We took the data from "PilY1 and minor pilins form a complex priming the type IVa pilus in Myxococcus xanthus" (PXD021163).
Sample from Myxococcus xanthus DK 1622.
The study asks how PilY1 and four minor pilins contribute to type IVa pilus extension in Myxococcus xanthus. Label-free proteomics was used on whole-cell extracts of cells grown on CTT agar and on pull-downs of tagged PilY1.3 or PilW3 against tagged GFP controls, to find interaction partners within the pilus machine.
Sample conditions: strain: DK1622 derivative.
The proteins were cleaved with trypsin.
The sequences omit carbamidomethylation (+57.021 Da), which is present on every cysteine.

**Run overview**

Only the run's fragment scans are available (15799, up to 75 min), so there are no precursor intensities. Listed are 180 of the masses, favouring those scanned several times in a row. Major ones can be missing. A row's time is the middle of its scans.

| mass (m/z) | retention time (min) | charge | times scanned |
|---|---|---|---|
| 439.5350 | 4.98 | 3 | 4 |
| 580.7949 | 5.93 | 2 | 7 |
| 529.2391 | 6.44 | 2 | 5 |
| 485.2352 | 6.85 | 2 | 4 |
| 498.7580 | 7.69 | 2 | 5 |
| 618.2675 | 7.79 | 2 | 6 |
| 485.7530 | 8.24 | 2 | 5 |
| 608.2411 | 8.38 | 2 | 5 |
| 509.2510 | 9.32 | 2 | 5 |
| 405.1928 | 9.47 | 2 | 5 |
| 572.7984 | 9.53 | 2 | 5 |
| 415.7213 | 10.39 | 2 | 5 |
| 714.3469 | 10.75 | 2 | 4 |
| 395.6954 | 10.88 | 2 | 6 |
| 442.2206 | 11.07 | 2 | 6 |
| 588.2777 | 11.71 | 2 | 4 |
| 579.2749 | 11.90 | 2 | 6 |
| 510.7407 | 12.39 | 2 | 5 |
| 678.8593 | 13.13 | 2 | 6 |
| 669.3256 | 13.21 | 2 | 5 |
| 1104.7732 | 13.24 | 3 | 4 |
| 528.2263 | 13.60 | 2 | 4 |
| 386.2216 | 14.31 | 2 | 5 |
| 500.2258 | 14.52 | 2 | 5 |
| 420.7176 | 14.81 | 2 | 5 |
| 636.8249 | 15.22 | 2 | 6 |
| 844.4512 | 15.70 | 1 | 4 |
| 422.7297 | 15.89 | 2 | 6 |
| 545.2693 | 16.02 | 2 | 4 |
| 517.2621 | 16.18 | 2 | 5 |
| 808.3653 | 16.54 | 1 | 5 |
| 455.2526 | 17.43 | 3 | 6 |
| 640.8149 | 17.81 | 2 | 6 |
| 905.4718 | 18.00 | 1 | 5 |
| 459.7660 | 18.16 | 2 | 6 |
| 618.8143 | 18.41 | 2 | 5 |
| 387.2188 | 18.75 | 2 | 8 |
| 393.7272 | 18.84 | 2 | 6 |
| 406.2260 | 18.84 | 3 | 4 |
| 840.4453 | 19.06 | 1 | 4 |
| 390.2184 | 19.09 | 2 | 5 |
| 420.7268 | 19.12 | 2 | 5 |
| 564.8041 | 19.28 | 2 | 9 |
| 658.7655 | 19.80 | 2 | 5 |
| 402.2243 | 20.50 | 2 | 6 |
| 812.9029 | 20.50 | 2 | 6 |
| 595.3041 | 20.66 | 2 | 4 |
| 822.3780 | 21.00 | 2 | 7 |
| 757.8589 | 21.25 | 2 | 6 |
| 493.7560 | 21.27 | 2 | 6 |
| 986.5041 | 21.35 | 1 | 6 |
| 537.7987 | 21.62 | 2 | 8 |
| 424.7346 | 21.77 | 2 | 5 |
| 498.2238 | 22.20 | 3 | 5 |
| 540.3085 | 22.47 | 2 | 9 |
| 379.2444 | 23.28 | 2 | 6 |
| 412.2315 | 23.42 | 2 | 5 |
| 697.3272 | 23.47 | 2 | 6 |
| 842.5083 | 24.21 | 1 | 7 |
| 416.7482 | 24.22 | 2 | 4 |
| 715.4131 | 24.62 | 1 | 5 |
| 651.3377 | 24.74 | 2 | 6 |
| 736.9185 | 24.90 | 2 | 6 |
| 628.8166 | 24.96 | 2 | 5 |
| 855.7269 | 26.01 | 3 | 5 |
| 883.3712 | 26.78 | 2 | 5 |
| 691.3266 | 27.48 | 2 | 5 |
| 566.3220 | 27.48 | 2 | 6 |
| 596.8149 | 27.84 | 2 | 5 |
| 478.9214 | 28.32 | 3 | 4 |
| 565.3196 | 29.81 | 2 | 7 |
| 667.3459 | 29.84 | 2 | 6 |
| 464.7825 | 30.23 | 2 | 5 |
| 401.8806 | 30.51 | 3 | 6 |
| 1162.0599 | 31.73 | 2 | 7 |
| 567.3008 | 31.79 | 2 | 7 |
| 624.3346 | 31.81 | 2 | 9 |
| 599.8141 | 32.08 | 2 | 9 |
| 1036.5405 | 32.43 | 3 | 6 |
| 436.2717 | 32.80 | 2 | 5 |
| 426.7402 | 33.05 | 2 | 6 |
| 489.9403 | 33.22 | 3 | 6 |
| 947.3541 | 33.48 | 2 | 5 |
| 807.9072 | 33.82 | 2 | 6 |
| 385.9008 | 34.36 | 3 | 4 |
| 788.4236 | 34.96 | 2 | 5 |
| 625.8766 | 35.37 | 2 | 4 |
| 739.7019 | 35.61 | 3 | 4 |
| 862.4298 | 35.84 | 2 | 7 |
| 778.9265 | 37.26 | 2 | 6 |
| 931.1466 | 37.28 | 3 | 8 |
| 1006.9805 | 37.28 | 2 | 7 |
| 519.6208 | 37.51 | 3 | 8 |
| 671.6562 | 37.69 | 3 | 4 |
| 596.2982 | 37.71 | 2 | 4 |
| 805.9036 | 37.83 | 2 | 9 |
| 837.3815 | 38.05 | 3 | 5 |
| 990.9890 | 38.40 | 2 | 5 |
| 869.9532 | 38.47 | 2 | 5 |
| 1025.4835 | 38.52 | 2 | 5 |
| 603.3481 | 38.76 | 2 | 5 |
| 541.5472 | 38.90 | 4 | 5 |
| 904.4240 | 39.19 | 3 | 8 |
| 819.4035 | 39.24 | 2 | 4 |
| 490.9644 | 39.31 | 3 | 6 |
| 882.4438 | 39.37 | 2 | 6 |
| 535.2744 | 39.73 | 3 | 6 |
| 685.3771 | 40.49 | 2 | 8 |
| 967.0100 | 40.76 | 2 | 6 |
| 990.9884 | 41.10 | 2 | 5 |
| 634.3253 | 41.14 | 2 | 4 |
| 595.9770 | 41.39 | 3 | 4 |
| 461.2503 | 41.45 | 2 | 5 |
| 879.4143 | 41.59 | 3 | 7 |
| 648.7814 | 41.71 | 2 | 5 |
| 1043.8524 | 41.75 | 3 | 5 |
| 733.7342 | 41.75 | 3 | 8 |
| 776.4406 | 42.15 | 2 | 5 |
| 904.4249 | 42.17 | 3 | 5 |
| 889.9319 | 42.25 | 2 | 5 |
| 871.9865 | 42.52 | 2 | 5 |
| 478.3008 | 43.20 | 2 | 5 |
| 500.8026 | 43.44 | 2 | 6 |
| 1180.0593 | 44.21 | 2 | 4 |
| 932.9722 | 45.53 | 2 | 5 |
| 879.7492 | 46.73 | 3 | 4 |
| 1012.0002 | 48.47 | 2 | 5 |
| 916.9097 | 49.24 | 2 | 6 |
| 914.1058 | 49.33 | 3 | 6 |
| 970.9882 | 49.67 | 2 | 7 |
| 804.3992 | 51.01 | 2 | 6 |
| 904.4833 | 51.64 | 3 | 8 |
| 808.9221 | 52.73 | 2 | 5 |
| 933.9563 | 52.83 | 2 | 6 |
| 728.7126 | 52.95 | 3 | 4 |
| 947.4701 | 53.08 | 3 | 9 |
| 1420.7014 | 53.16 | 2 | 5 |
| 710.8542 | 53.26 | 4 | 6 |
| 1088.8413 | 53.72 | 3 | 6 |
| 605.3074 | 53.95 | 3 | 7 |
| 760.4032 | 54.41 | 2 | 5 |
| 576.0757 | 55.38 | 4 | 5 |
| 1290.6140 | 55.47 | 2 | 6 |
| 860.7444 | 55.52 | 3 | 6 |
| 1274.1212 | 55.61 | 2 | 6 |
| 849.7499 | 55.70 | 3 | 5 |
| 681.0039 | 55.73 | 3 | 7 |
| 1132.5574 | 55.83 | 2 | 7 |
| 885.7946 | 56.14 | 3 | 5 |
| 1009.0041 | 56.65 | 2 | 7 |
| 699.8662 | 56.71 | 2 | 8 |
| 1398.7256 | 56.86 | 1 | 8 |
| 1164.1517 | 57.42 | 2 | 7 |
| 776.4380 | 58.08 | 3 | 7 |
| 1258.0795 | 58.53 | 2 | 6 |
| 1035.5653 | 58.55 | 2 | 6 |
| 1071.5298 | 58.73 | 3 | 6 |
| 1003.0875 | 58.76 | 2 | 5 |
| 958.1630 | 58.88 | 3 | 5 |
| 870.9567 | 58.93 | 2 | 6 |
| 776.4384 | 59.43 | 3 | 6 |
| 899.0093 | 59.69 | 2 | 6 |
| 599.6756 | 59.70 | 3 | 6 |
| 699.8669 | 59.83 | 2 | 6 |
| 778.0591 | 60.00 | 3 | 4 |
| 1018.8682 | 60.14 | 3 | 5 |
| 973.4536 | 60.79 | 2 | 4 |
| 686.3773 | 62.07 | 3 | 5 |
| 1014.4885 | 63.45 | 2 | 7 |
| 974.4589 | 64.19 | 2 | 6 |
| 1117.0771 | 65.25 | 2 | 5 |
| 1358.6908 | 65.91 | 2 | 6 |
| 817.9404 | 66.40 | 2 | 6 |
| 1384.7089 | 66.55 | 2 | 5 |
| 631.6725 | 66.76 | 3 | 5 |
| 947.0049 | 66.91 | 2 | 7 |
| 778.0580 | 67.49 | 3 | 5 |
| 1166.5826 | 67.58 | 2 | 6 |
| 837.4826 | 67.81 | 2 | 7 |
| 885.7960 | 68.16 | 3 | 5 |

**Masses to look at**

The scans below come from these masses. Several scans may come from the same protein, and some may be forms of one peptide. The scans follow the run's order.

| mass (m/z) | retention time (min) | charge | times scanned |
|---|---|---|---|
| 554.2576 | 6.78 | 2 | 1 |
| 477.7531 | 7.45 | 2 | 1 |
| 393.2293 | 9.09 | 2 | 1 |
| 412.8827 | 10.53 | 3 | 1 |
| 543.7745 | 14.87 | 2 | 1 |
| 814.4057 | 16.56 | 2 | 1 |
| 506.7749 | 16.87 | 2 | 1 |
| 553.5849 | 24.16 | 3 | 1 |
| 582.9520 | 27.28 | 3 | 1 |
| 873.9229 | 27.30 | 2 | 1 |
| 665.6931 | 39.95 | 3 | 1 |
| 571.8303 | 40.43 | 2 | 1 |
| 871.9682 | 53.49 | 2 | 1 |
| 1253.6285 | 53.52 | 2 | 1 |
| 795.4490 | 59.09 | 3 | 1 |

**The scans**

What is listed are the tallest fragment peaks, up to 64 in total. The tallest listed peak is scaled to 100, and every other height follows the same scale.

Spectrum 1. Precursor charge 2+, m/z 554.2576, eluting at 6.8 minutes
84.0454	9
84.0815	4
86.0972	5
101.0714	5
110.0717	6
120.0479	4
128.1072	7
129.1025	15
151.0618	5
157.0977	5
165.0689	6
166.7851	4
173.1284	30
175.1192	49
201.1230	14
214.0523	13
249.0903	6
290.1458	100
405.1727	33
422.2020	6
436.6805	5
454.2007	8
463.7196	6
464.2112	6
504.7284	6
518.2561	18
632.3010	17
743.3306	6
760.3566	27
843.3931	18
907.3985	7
Assignments: no ion series assigned
Putative peptide: unknown

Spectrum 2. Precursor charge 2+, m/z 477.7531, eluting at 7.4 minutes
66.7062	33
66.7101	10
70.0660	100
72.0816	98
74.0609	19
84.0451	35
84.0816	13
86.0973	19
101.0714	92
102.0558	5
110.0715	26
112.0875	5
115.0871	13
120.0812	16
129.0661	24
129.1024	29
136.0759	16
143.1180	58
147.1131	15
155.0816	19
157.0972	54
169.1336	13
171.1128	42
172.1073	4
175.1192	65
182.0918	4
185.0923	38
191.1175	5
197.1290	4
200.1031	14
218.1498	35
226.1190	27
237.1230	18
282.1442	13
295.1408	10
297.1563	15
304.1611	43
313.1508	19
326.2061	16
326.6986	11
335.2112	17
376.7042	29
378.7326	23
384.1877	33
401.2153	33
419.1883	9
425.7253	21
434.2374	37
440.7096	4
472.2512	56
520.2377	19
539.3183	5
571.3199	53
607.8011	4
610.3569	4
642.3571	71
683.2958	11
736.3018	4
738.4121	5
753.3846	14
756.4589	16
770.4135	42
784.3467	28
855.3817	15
Assignments:
ion	m/z
y1	175.12
y2	304.16
y3	401.22
y4	472.25
y5	571.32
y6	642.36
y7	770.41
y8^2	434.24
b2	185.09
b3	313.15
b4	384.19
y7-NH3	753.38
y7-H2O^2	376.70
y8-NH3^2	425.73
b3-H2O	295.14
a2	157.10
int(AV-CO)	143.12
int(AV)	171.11
int(QA-CO)	172.11
int(QA)	200.10
int(PQ)	226.12
int(PQA)	297.16
imm. P	70.07
imm. V	72.08
imm. E-H2O	84.05
imm. Q	101.07
imm. E	102.06
imm. R-NH3	112.09
Putative peptide: SPQAVAPER
P(correct): 99%

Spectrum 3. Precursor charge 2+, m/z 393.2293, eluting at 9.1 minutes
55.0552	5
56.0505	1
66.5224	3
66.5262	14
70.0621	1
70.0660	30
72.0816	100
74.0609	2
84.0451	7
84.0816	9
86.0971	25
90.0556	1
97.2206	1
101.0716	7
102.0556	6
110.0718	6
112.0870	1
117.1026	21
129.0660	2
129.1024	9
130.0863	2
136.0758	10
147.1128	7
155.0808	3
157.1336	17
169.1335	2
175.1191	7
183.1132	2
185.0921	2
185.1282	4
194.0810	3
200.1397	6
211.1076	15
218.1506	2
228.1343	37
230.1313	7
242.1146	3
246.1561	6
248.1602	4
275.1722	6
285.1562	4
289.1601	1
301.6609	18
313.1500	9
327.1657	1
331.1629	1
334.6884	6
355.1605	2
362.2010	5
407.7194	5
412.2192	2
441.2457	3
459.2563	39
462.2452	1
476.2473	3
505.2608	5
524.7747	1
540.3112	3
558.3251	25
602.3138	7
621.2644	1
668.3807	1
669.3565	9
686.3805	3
Assignments:
ion	m/z
y1	147.11
y2	218.15
y3	275.17
y4	362.20
y5	459.26
y5^2	230.13
y6	558.33
y7	686.38
b2	228.13
y1-H2O	129.10
y1-NH3	130.09
y5-H2O	441.25
y6-H2O	540.31
y7-H2O	668.38
y7-NH3	669.36
y7-H2O^2	334.69
b2-NH3	211.11
a2	200.14
int(GA)	129.07
int(PS)	185.09
int(PSG)	242.11
int(PSGA)	313.15
int(QVPS)	412.22
imm. P	70.07
imm. V	72.08
imm. Q-NH3	84.05
imm. K-NH3	84.08
imm. Q	101.07
Putative peptide: VQVPSGAK
P(correct): 99%

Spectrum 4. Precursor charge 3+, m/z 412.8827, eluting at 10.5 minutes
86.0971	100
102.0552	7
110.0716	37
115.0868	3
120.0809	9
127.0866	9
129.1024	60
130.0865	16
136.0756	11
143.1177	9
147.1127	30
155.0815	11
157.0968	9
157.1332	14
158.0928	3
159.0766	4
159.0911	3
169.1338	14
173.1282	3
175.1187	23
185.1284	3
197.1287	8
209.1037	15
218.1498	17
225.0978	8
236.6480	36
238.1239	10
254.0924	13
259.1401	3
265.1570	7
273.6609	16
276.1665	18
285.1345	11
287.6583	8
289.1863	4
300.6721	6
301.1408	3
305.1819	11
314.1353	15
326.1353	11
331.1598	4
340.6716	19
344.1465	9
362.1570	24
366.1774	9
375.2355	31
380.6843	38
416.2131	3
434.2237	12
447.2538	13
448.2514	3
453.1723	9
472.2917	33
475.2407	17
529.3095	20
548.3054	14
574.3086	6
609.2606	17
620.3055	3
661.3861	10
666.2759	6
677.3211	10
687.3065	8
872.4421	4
Assignments:
ion	m/z
y1	175.12
y2	276.17
y3	375.24
y4	472.29
y4^2	236.65
y5	529.31
y5^2	265.16
y8	872.44
b2	157.10
b6	609.26
y1-NH3	158.09
y2-NH3	259.14
a2	129.10
int(EDV-H2O)	326.14
int(EDV)	344.15
int(AHED)	453.17
imm. E	102.06
imm. H	110.07
Putative peptide: GVAHEDVGPVTR
P(correct): 99%
Apparently also in the isolation window: HSHLVLTSAAAK [z=3] - y1 147.11, y2 218.15, b2 225.10, y3 289.19, b3 362.16, y5 447.25, b4 475.24, y6 548.31, b5 574.31, y7 661.39

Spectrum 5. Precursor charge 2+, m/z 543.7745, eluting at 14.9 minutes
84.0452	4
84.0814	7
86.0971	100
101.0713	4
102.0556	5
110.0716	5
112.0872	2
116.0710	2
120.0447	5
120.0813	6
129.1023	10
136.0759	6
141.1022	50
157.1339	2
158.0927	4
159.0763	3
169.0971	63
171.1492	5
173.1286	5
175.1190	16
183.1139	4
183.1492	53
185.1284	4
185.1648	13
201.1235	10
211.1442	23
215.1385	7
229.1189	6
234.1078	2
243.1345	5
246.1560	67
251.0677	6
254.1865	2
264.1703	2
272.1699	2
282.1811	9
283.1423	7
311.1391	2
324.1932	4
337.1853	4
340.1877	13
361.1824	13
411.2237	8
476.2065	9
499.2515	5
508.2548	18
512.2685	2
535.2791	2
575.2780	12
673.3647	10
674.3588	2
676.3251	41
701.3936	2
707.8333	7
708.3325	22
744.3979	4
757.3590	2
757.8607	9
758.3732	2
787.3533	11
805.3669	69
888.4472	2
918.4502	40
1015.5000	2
Assignments:
ion	m/z
y1	175.12
y2	246.16
y3	361.18
y4	476.21
y5	575.28
y6	676.33
y7	805.37
y8	918.45
y9	1015.50
y9^2	508.25
b2	169.10
b3	282.18
b4	411.22
b5	512.27
y1-NH3	158.09
y7-H2O	787.35
y9-H2O^2	499.25
b3-H2O	264.17
a2	141.10
a3	254.19
int(TV-CO)	173.13
int(TV-H2O)	183.11
int(PI-CO)	183.15
int(TV)	201.12
int(PI)	211.14
int(IE-CO)	215.14
int(IE)	243.13
int(PIE)	340.19
imm. E-H2O	84.05
imm. L/I	86.10
imm. E	102.06
imm. R-NH3	112.09
Putative peptide: APIETVDDAR
P(correct): 99%

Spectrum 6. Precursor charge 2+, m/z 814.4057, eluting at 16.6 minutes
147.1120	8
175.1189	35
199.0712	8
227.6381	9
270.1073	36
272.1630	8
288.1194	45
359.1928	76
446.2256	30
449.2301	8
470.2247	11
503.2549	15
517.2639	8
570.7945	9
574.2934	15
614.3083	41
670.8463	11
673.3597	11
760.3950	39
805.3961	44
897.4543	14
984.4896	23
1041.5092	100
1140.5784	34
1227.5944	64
Assignments:
ion	m/z
y1	175.12
y4	503.25
y5	574.29
y6	673.36
y7	760.40
y8	897.45
y8^2	449.23
y9	984.49
y10	1041.51
y11	1140.58
y11^2	570.79
y12	1227.59
y12^2	614.31
y13^2	670.85
b3	288.12
b2-H2O	199.07
b3-H2O	270.11
b5-H2O	470.22
parent-H2O^2	805.40
int(SAL)	272.16
int(SALS)	359.19
Putative peptide: ESALSVGSHSVAAQER
P(correct): 99%

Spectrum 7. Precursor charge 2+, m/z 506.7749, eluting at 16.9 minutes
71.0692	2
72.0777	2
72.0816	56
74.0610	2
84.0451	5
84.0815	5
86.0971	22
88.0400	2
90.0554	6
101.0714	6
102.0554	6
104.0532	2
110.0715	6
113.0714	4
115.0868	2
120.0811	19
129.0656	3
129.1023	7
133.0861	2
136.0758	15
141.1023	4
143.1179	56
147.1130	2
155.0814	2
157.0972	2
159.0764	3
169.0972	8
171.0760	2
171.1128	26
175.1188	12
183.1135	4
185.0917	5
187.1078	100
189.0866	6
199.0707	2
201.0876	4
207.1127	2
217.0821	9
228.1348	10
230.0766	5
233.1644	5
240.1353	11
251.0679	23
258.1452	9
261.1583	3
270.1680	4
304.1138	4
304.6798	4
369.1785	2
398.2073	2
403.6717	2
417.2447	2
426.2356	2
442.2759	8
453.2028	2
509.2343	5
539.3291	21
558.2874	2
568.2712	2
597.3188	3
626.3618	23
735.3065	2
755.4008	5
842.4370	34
Assignments:
ion	m/z
y1	175.12
y4	442.28
y5	539.33
y5^2	270.17
y6	626.36
y7	755.40
y8	842.44
b2	171.11
b3	258.15
y6-H2O^2	304.68
b3-H2O	240.14
b4-H2O	369.18
a2	143.12
int(PG)	155.08
int(SP-CO)	157.10
int(VS-H2O)	169.10
int(SP)	185.09
int(VS)	187.11
int(SE-CO)	189.09
int(SE-H2O)	199.07
int(SE)	217.08
int(SES)	304.11
imm. V	72.08
imm. E-H2O	84.05
imm. L/I	86.10
imm. E	102.06
Putative peptide: AVSESPPGLR
P(correct): 99%

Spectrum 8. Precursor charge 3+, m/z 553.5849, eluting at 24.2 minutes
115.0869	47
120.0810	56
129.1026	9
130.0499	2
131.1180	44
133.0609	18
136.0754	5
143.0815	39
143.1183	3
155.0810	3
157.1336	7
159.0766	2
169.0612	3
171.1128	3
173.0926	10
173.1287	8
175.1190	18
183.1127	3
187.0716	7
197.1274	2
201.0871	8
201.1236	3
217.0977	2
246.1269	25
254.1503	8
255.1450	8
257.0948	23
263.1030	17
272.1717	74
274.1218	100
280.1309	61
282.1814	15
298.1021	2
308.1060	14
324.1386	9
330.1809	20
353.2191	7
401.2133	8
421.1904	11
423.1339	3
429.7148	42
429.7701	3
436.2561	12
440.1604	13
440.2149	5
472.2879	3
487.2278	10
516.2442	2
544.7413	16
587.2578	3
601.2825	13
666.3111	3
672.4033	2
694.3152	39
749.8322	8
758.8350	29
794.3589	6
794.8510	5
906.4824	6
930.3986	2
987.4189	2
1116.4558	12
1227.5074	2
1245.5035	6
Assignments:
ion	m/z
y1	175.12
y2	272.17
y3	401.21
y4	516.24
y6^2	429.71
y7^2	487.23
y8^2	544.74
y9^2	601.28
y11^2	694.32
y12^2	758.84
y13^2	794.36
b2	143.08
y2-NH3	255.15
y12-H2O^2	749.83
a2	115.09
int(WRDE)	587.26
Putative peptide: AAEGELDDWRDEPR
P(correct): 99%

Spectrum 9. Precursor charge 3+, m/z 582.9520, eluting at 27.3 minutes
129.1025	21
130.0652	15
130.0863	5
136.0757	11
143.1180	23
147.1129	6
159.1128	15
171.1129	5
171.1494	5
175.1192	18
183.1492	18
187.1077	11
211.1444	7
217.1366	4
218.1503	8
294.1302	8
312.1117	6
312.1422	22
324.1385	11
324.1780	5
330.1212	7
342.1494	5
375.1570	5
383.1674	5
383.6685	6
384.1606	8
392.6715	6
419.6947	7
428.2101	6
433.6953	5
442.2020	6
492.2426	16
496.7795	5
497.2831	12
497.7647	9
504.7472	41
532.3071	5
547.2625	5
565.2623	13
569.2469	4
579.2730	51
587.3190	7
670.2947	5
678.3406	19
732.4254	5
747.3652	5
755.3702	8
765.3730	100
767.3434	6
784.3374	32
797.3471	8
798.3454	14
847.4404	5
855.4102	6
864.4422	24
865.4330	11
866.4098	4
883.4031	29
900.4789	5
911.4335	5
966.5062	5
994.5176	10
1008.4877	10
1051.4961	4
Assignments:
ion	m/z
y1	175.12
y4	492.24
y5	579.27
y6	678.34
y7	765.37
y8	864.44
b4	383.17
b5	569.25
b6	670.29
b7	784.34
b7^2	392.67
b8	883.40
b8^2	442.20
y7-H2O	747.37
b7-H2O^2	383.67
b7-NH3^2	384.16
b8-NH3^2	433.70
b10-H2O	1051.50
a8	855.41
int(VS-CO)	159.11
int(VS)	187.11
Putative peptide: TGHSWTNVVSVSSTER
P(correct): 99%

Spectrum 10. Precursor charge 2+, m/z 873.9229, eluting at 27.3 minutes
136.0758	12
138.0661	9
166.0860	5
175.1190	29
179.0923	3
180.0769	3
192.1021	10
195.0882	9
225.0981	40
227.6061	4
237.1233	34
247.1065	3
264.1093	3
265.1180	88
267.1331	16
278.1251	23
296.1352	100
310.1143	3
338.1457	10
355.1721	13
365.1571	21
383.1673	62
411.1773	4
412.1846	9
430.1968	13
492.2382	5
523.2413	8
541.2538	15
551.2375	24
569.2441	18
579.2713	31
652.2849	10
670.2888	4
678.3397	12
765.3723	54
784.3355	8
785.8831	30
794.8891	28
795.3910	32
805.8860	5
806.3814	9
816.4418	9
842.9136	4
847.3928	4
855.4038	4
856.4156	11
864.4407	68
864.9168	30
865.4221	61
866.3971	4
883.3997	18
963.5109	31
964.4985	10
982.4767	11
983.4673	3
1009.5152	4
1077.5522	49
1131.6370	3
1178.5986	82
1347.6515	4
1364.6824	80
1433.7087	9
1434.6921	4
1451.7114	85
Same neutral mass as scan 9, in a different charge state and at about the same time. Shared peaks include that scan's b7, b8, y1, y4, y5, y6, y7 and y8.
Assignments:
ion	m/z
y1	175.12
y4	492.24
y5	579.27
y6	678.34
y7	765.37
y8	864.44
y9	963.51
y10	1077.55
y11	1178.60
y12	1364.68
y13	1451.71
y14^2	794.89
b3	296.14
b4	383.17
b5	569.24
b6	670.29
b7	784.34
b8	883.40
b9	982.48
y12-NH3	1347.65
y13-H2O	1433.71
y13-NH3	1434.69
y14-H2O^2	785.88
b3-H2O	278.13
b4-H2O	365.16
b5-H2O	551.24
b6-H2O	652.28
a4	355.17
a5	541.25
a8	855.40
parent-H2O^2	864.92
int(GH)	195.09
int(HS)	225.10
int(HSW)	411.18
y14^2+i	795.39
parent-H2O^2+i	865.42
Putative peptide: TGHSWTNVVSVSSTER
P(correct): 99%

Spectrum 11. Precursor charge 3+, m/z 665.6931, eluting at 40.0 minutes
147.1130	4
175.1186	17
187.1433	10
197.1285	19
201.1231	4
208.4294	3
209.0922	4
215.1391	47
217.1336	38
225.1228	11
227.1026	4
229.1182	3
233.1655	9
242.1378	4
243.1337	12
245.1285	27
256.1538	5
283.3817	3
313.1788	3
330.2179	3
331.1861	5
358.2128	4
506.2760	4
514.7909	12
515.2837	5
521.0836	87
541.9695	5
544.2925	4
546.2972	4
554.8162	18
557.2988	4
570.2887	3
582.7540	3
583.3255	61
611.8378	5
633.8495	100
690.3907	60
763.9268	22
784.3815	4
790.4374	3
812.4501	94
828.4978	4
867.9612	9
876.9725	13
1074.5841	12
Assignments:
ion	m/z
y1	175.12
y5	557.30
y11^2	554.82
y12^2	583.33
y13^2	633.85
y14^2	690.39
y15^2	763.93
y16^2	812.45
y16^3	541.97
y17^2	876.97
b2	243.13
y11-NH3^2	546.30
y17-H2O^2	867.96
b2-H2O	225.12
a2	215.14
int(EP-H2O)	209.09
int(PF-CO)	217.13
int(EP)	227.10
int(PF)	245.13
int(PFI)	358.21
Putative peptide: EIEPFITGPGGAIRPTPSR
P(correct): 50%
Competing matches: EIEPFLTGPGGAIRPTPSR - 50%
I/L variants: identical fragment masses.

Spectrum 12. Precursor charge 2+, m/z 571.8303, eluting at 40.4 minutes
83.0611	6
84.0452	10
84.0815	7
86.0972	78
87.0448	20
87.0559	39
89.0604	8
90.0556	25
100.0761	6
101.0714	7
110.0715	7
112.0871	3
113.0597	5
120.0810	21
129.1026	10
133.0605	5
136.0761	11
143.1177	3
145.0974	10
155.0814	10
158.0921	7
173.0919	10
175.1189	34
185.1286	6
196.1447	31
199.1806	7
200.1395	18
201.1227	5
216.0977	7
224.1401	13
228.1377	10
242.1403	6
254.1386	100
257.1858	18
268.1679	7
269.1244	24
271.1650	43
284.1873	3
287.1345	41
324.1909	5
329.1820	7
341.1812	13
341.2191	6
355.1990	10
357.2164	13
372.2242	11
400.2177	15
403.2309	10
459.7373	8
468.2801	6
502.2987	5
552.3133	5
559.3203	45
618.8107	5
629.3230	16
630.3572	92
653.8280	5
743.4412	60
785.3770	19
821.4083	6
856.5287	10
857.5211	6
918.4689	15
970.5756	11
Assignments:
ion	m/z
y1	175.12
y3	403.23
y4	502.30
y5	559.32
y6	630.36
y7	743.44
y7^2	372.22
y8	856.53
y9	970.58
b2	173.09
b3	287.13
b4	400.22
y1-NH3	158.09
b2-H2O	155.08
b3-H2O	269.12
a2	145.10
int(LA)	185.13
int(TN)	216.10
int(TNL)	329.18
int(NLL)	341.22
imm. E-H2O	84.05
imm. L/I	86.10
imm. N	87.06
imm. R-NH3	112.09
Putative peptide: ATNLLAGVVER
P(correct): 99%

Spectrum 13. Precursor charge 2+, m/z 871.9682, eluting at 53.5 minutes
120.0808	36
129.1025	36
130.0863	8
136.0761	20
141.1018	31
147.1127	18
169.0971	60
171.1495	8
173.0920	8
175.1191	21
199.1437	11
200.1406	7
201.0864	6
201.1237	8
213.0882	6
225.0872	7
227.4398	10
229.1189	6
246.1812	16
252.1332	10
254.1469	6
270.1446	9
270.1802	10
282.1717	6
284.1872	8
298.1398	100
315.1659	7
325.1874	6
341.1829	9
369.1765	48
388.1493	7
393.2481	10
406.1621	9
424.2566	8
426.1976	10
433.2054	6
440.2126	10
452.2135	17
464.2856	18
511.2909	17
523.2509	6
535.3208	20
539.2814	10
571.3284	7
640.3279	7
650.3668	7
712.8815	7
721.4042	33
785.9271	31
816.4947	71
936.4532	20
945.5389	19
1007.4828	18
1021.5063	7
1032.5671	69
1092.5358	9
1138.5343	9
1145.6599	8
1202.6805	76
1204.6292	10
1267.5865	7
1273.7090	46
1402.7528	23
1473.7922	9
Assignments:
ion	m/z
y1	147.11
y2	246.18
y3	393.25
y4	464.29
y5	535.32
y8	816.49
y9	945.54
y10	1032.57
y11	1145.66
y12	1202.68
y13	1273.71
y14	1402.75
y15	1473.79
y16^2	785.93
b2	173.09
b3	270.14
b4	341.18
y1-H2O	129.10
y1-NH3	130.09
b3-H2O	252.13
b5-H2O	452.21
b6-H2O	523.25
int(PA-CO)	141.10
int(PA)	169.10
int(AE)	201.09
int(LS)	201.12
int(PAE)	298.14
int(PAEA)	369.18
int(PALAA)	424.26
int(PAEAG)	426.20
int(PAEAGL)	539.28
imm. F	120.08
Putative peptide: ATPAEAGLSEPALAAFVK
P(correct): 99%

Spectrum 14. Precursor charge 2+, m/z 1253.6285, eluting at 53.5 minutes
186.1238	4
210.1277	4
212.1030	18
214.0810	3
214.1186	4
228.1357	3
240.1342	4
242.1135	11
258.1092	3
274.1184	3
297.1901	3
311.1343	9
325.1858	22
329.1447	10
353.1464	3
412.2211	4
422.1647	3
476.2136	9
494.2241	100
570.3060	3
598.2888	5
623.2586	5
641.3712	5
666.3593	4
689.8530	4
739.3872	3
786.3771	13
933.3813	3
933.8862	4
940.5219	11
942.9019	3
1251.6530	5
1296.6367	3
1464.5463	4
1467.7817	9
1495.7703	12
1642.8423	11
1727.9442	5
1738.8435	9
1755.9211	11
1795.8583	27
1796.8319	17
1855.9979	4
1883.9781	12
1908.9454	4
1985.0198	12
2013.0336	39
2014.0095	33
Assignments:
ion	m/z
y5	494.22
y6	623.26
b2	214.12
b6	641.37
b9	940.52
b14	1495.77
b15	1642.84
b16	1755.92
b17	1883.98
b18	2013.03
y5-H2O	476.21
b13-H2O^2	689.85
b14-H2O^2	739.39
a2	186.12
a14	1467.78
a17	1856.00
a18	1985.02
int(PGS)	242.11
int(QE)	258.11
int(PGSS)	329.14
Putative peptide: NVTLGRPTTPEETVFLQEPGSSF
P(correct): 90%

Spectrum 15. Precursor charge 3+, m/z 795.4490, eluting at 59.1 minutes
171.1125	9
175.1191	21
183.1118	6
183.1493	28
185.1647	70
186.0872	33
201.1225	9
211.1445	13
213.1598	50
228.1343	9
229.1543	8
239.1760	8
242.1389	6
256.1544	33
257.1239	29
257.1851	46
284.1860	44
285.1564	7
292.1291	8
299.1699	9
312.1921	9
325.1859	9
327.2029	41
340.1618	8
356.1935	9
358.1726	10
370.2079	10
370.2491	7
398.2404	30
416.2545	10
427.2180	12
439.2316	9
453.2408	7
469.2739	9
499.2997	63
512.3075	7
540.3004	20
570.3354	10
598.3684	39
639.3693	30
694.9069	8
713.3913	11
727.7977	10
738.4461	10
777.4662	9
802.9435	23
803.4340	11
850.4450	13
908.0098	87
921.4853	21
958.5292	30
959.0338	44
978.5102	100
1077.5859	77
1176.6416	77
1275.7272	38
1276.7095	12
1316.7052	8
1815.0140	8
Assignments:
ion	m/z
y1	175.12
y4	499.30
y5	598.37
y6	713.39
y7	850.45
y8	921.49
y9	978.51
y10	1077.59
y11	1176.64
y12	1275.73
y13^2	694.91
y15^2	802.94
y17	1815.01
y17^2	908.01
y18^2	958.53
b2	213.16
b3	327.20
b4	398.24
b5	469.27
b6	570.34
a2	185.16
int(PL-CO)	183.15
int(NA)	186.09
int(PL)	211.14
int(LN)	228.13
int(NAA)	257.12
int(LNA)	299.17
int(TPL)	312.19
int(PVQ)	325.19
int(NAAT)	358.17
int(LNAA)	370.21
int(PLTD)	427.22
int(PLTDL)	540.30
int(PLTDLV)	639.37
y18^2+i	959.03
Putative peptide: VLNAATPLTDLVVVGAHDVPVQR
P(correct): 99%

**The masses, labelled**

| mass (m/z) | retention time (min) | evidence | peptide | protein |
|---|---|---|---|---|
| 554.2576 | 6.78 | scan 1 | unassigned | - |
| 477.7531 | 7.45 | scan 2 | SPQAVAPER | WD40-like repeat/amidohydrolase domain protein (Q1DG65) |
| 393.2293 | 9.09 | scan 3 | VQVPSGAK | WD40-like repeat/amidohydrolase domain protein (Q1DG65) |
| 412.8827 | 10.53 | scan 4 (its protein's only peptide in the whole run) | GVAHEDVGPVTR | rpiB (rests on one peptide) |
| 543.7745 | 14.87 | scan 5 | APIETVDDAR | WD40-like repeat/amidohydrolase domain protein (Q1DG65) |
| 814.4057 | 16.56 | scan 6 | ESALSVGSHSVAAQER | Hemagglutinin (Q1DF91) |
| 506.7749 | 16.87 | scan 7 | AVSESPPGLR | Hemagglutinin (Q1DF91) |
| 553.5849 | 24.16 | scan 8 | AAEGELDDWRDEPR | DUF924 domain-containing protein (Q1DEL5) |
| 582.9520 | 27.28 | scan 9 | TGHSWTNVVSVSSTER | Lipoprotein (Q1D4U5) |
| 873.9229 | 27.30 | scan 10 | TGHSWTNVVSVSSTER | Lipoprotein (Q1D4U5) |
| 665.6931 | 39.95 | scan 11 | EIEPFITGPGGAIRPTPSR (I or L uncertain) | WD40-like repeat/amidohydrolase domain protein (Q1DG65) |
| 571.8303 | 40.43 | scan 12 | ATNLLAGVVER | Beta-lactamase (Q1CYE9) |
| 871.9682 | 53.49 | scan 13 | ATPAEAGLSEPALAAFVK | Beta-lactamase (Q1CYE9) |
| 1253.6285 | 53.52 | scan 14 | NVTLGRPTTPEETVFLQEPGSSF | DUF924 domain-containing protein (Q1DEL5) |
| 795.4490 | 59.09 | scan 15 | VLNAATPLTDLVVVGAHDVPVQR | Hemagglutinin (Q1DF91) |

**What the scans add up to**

- Scans 2, 3, 5 and 11: 4 peptides of WD40-like repeat/amidohydrolase domain protein (MXAN_0075, Q1DG65). These scans cover residues 203-221, 318-326, 665-672 and 762-771 of its 1057 residues.
- Scans 6, 7 and 15: 3 peptides of Hemagglutinin (MXAN_0411, Q1DF91). These scans cover residues 42-64, 109-118 and 715-730 of its 786 residues.
- Scans 8 and 14: 2 peptides of DUF924 domain-containing protein (MXAN_0640, Q1DEL5). These scans cover residues 41-54 and 162-184 of its 184 residues.
- Scans 12 and 13: 2 peptides of Beta-lactamase (MXAN_6450, Q1CYE9). These scans cover residues 156-173 and 299-309 of its 531 residues.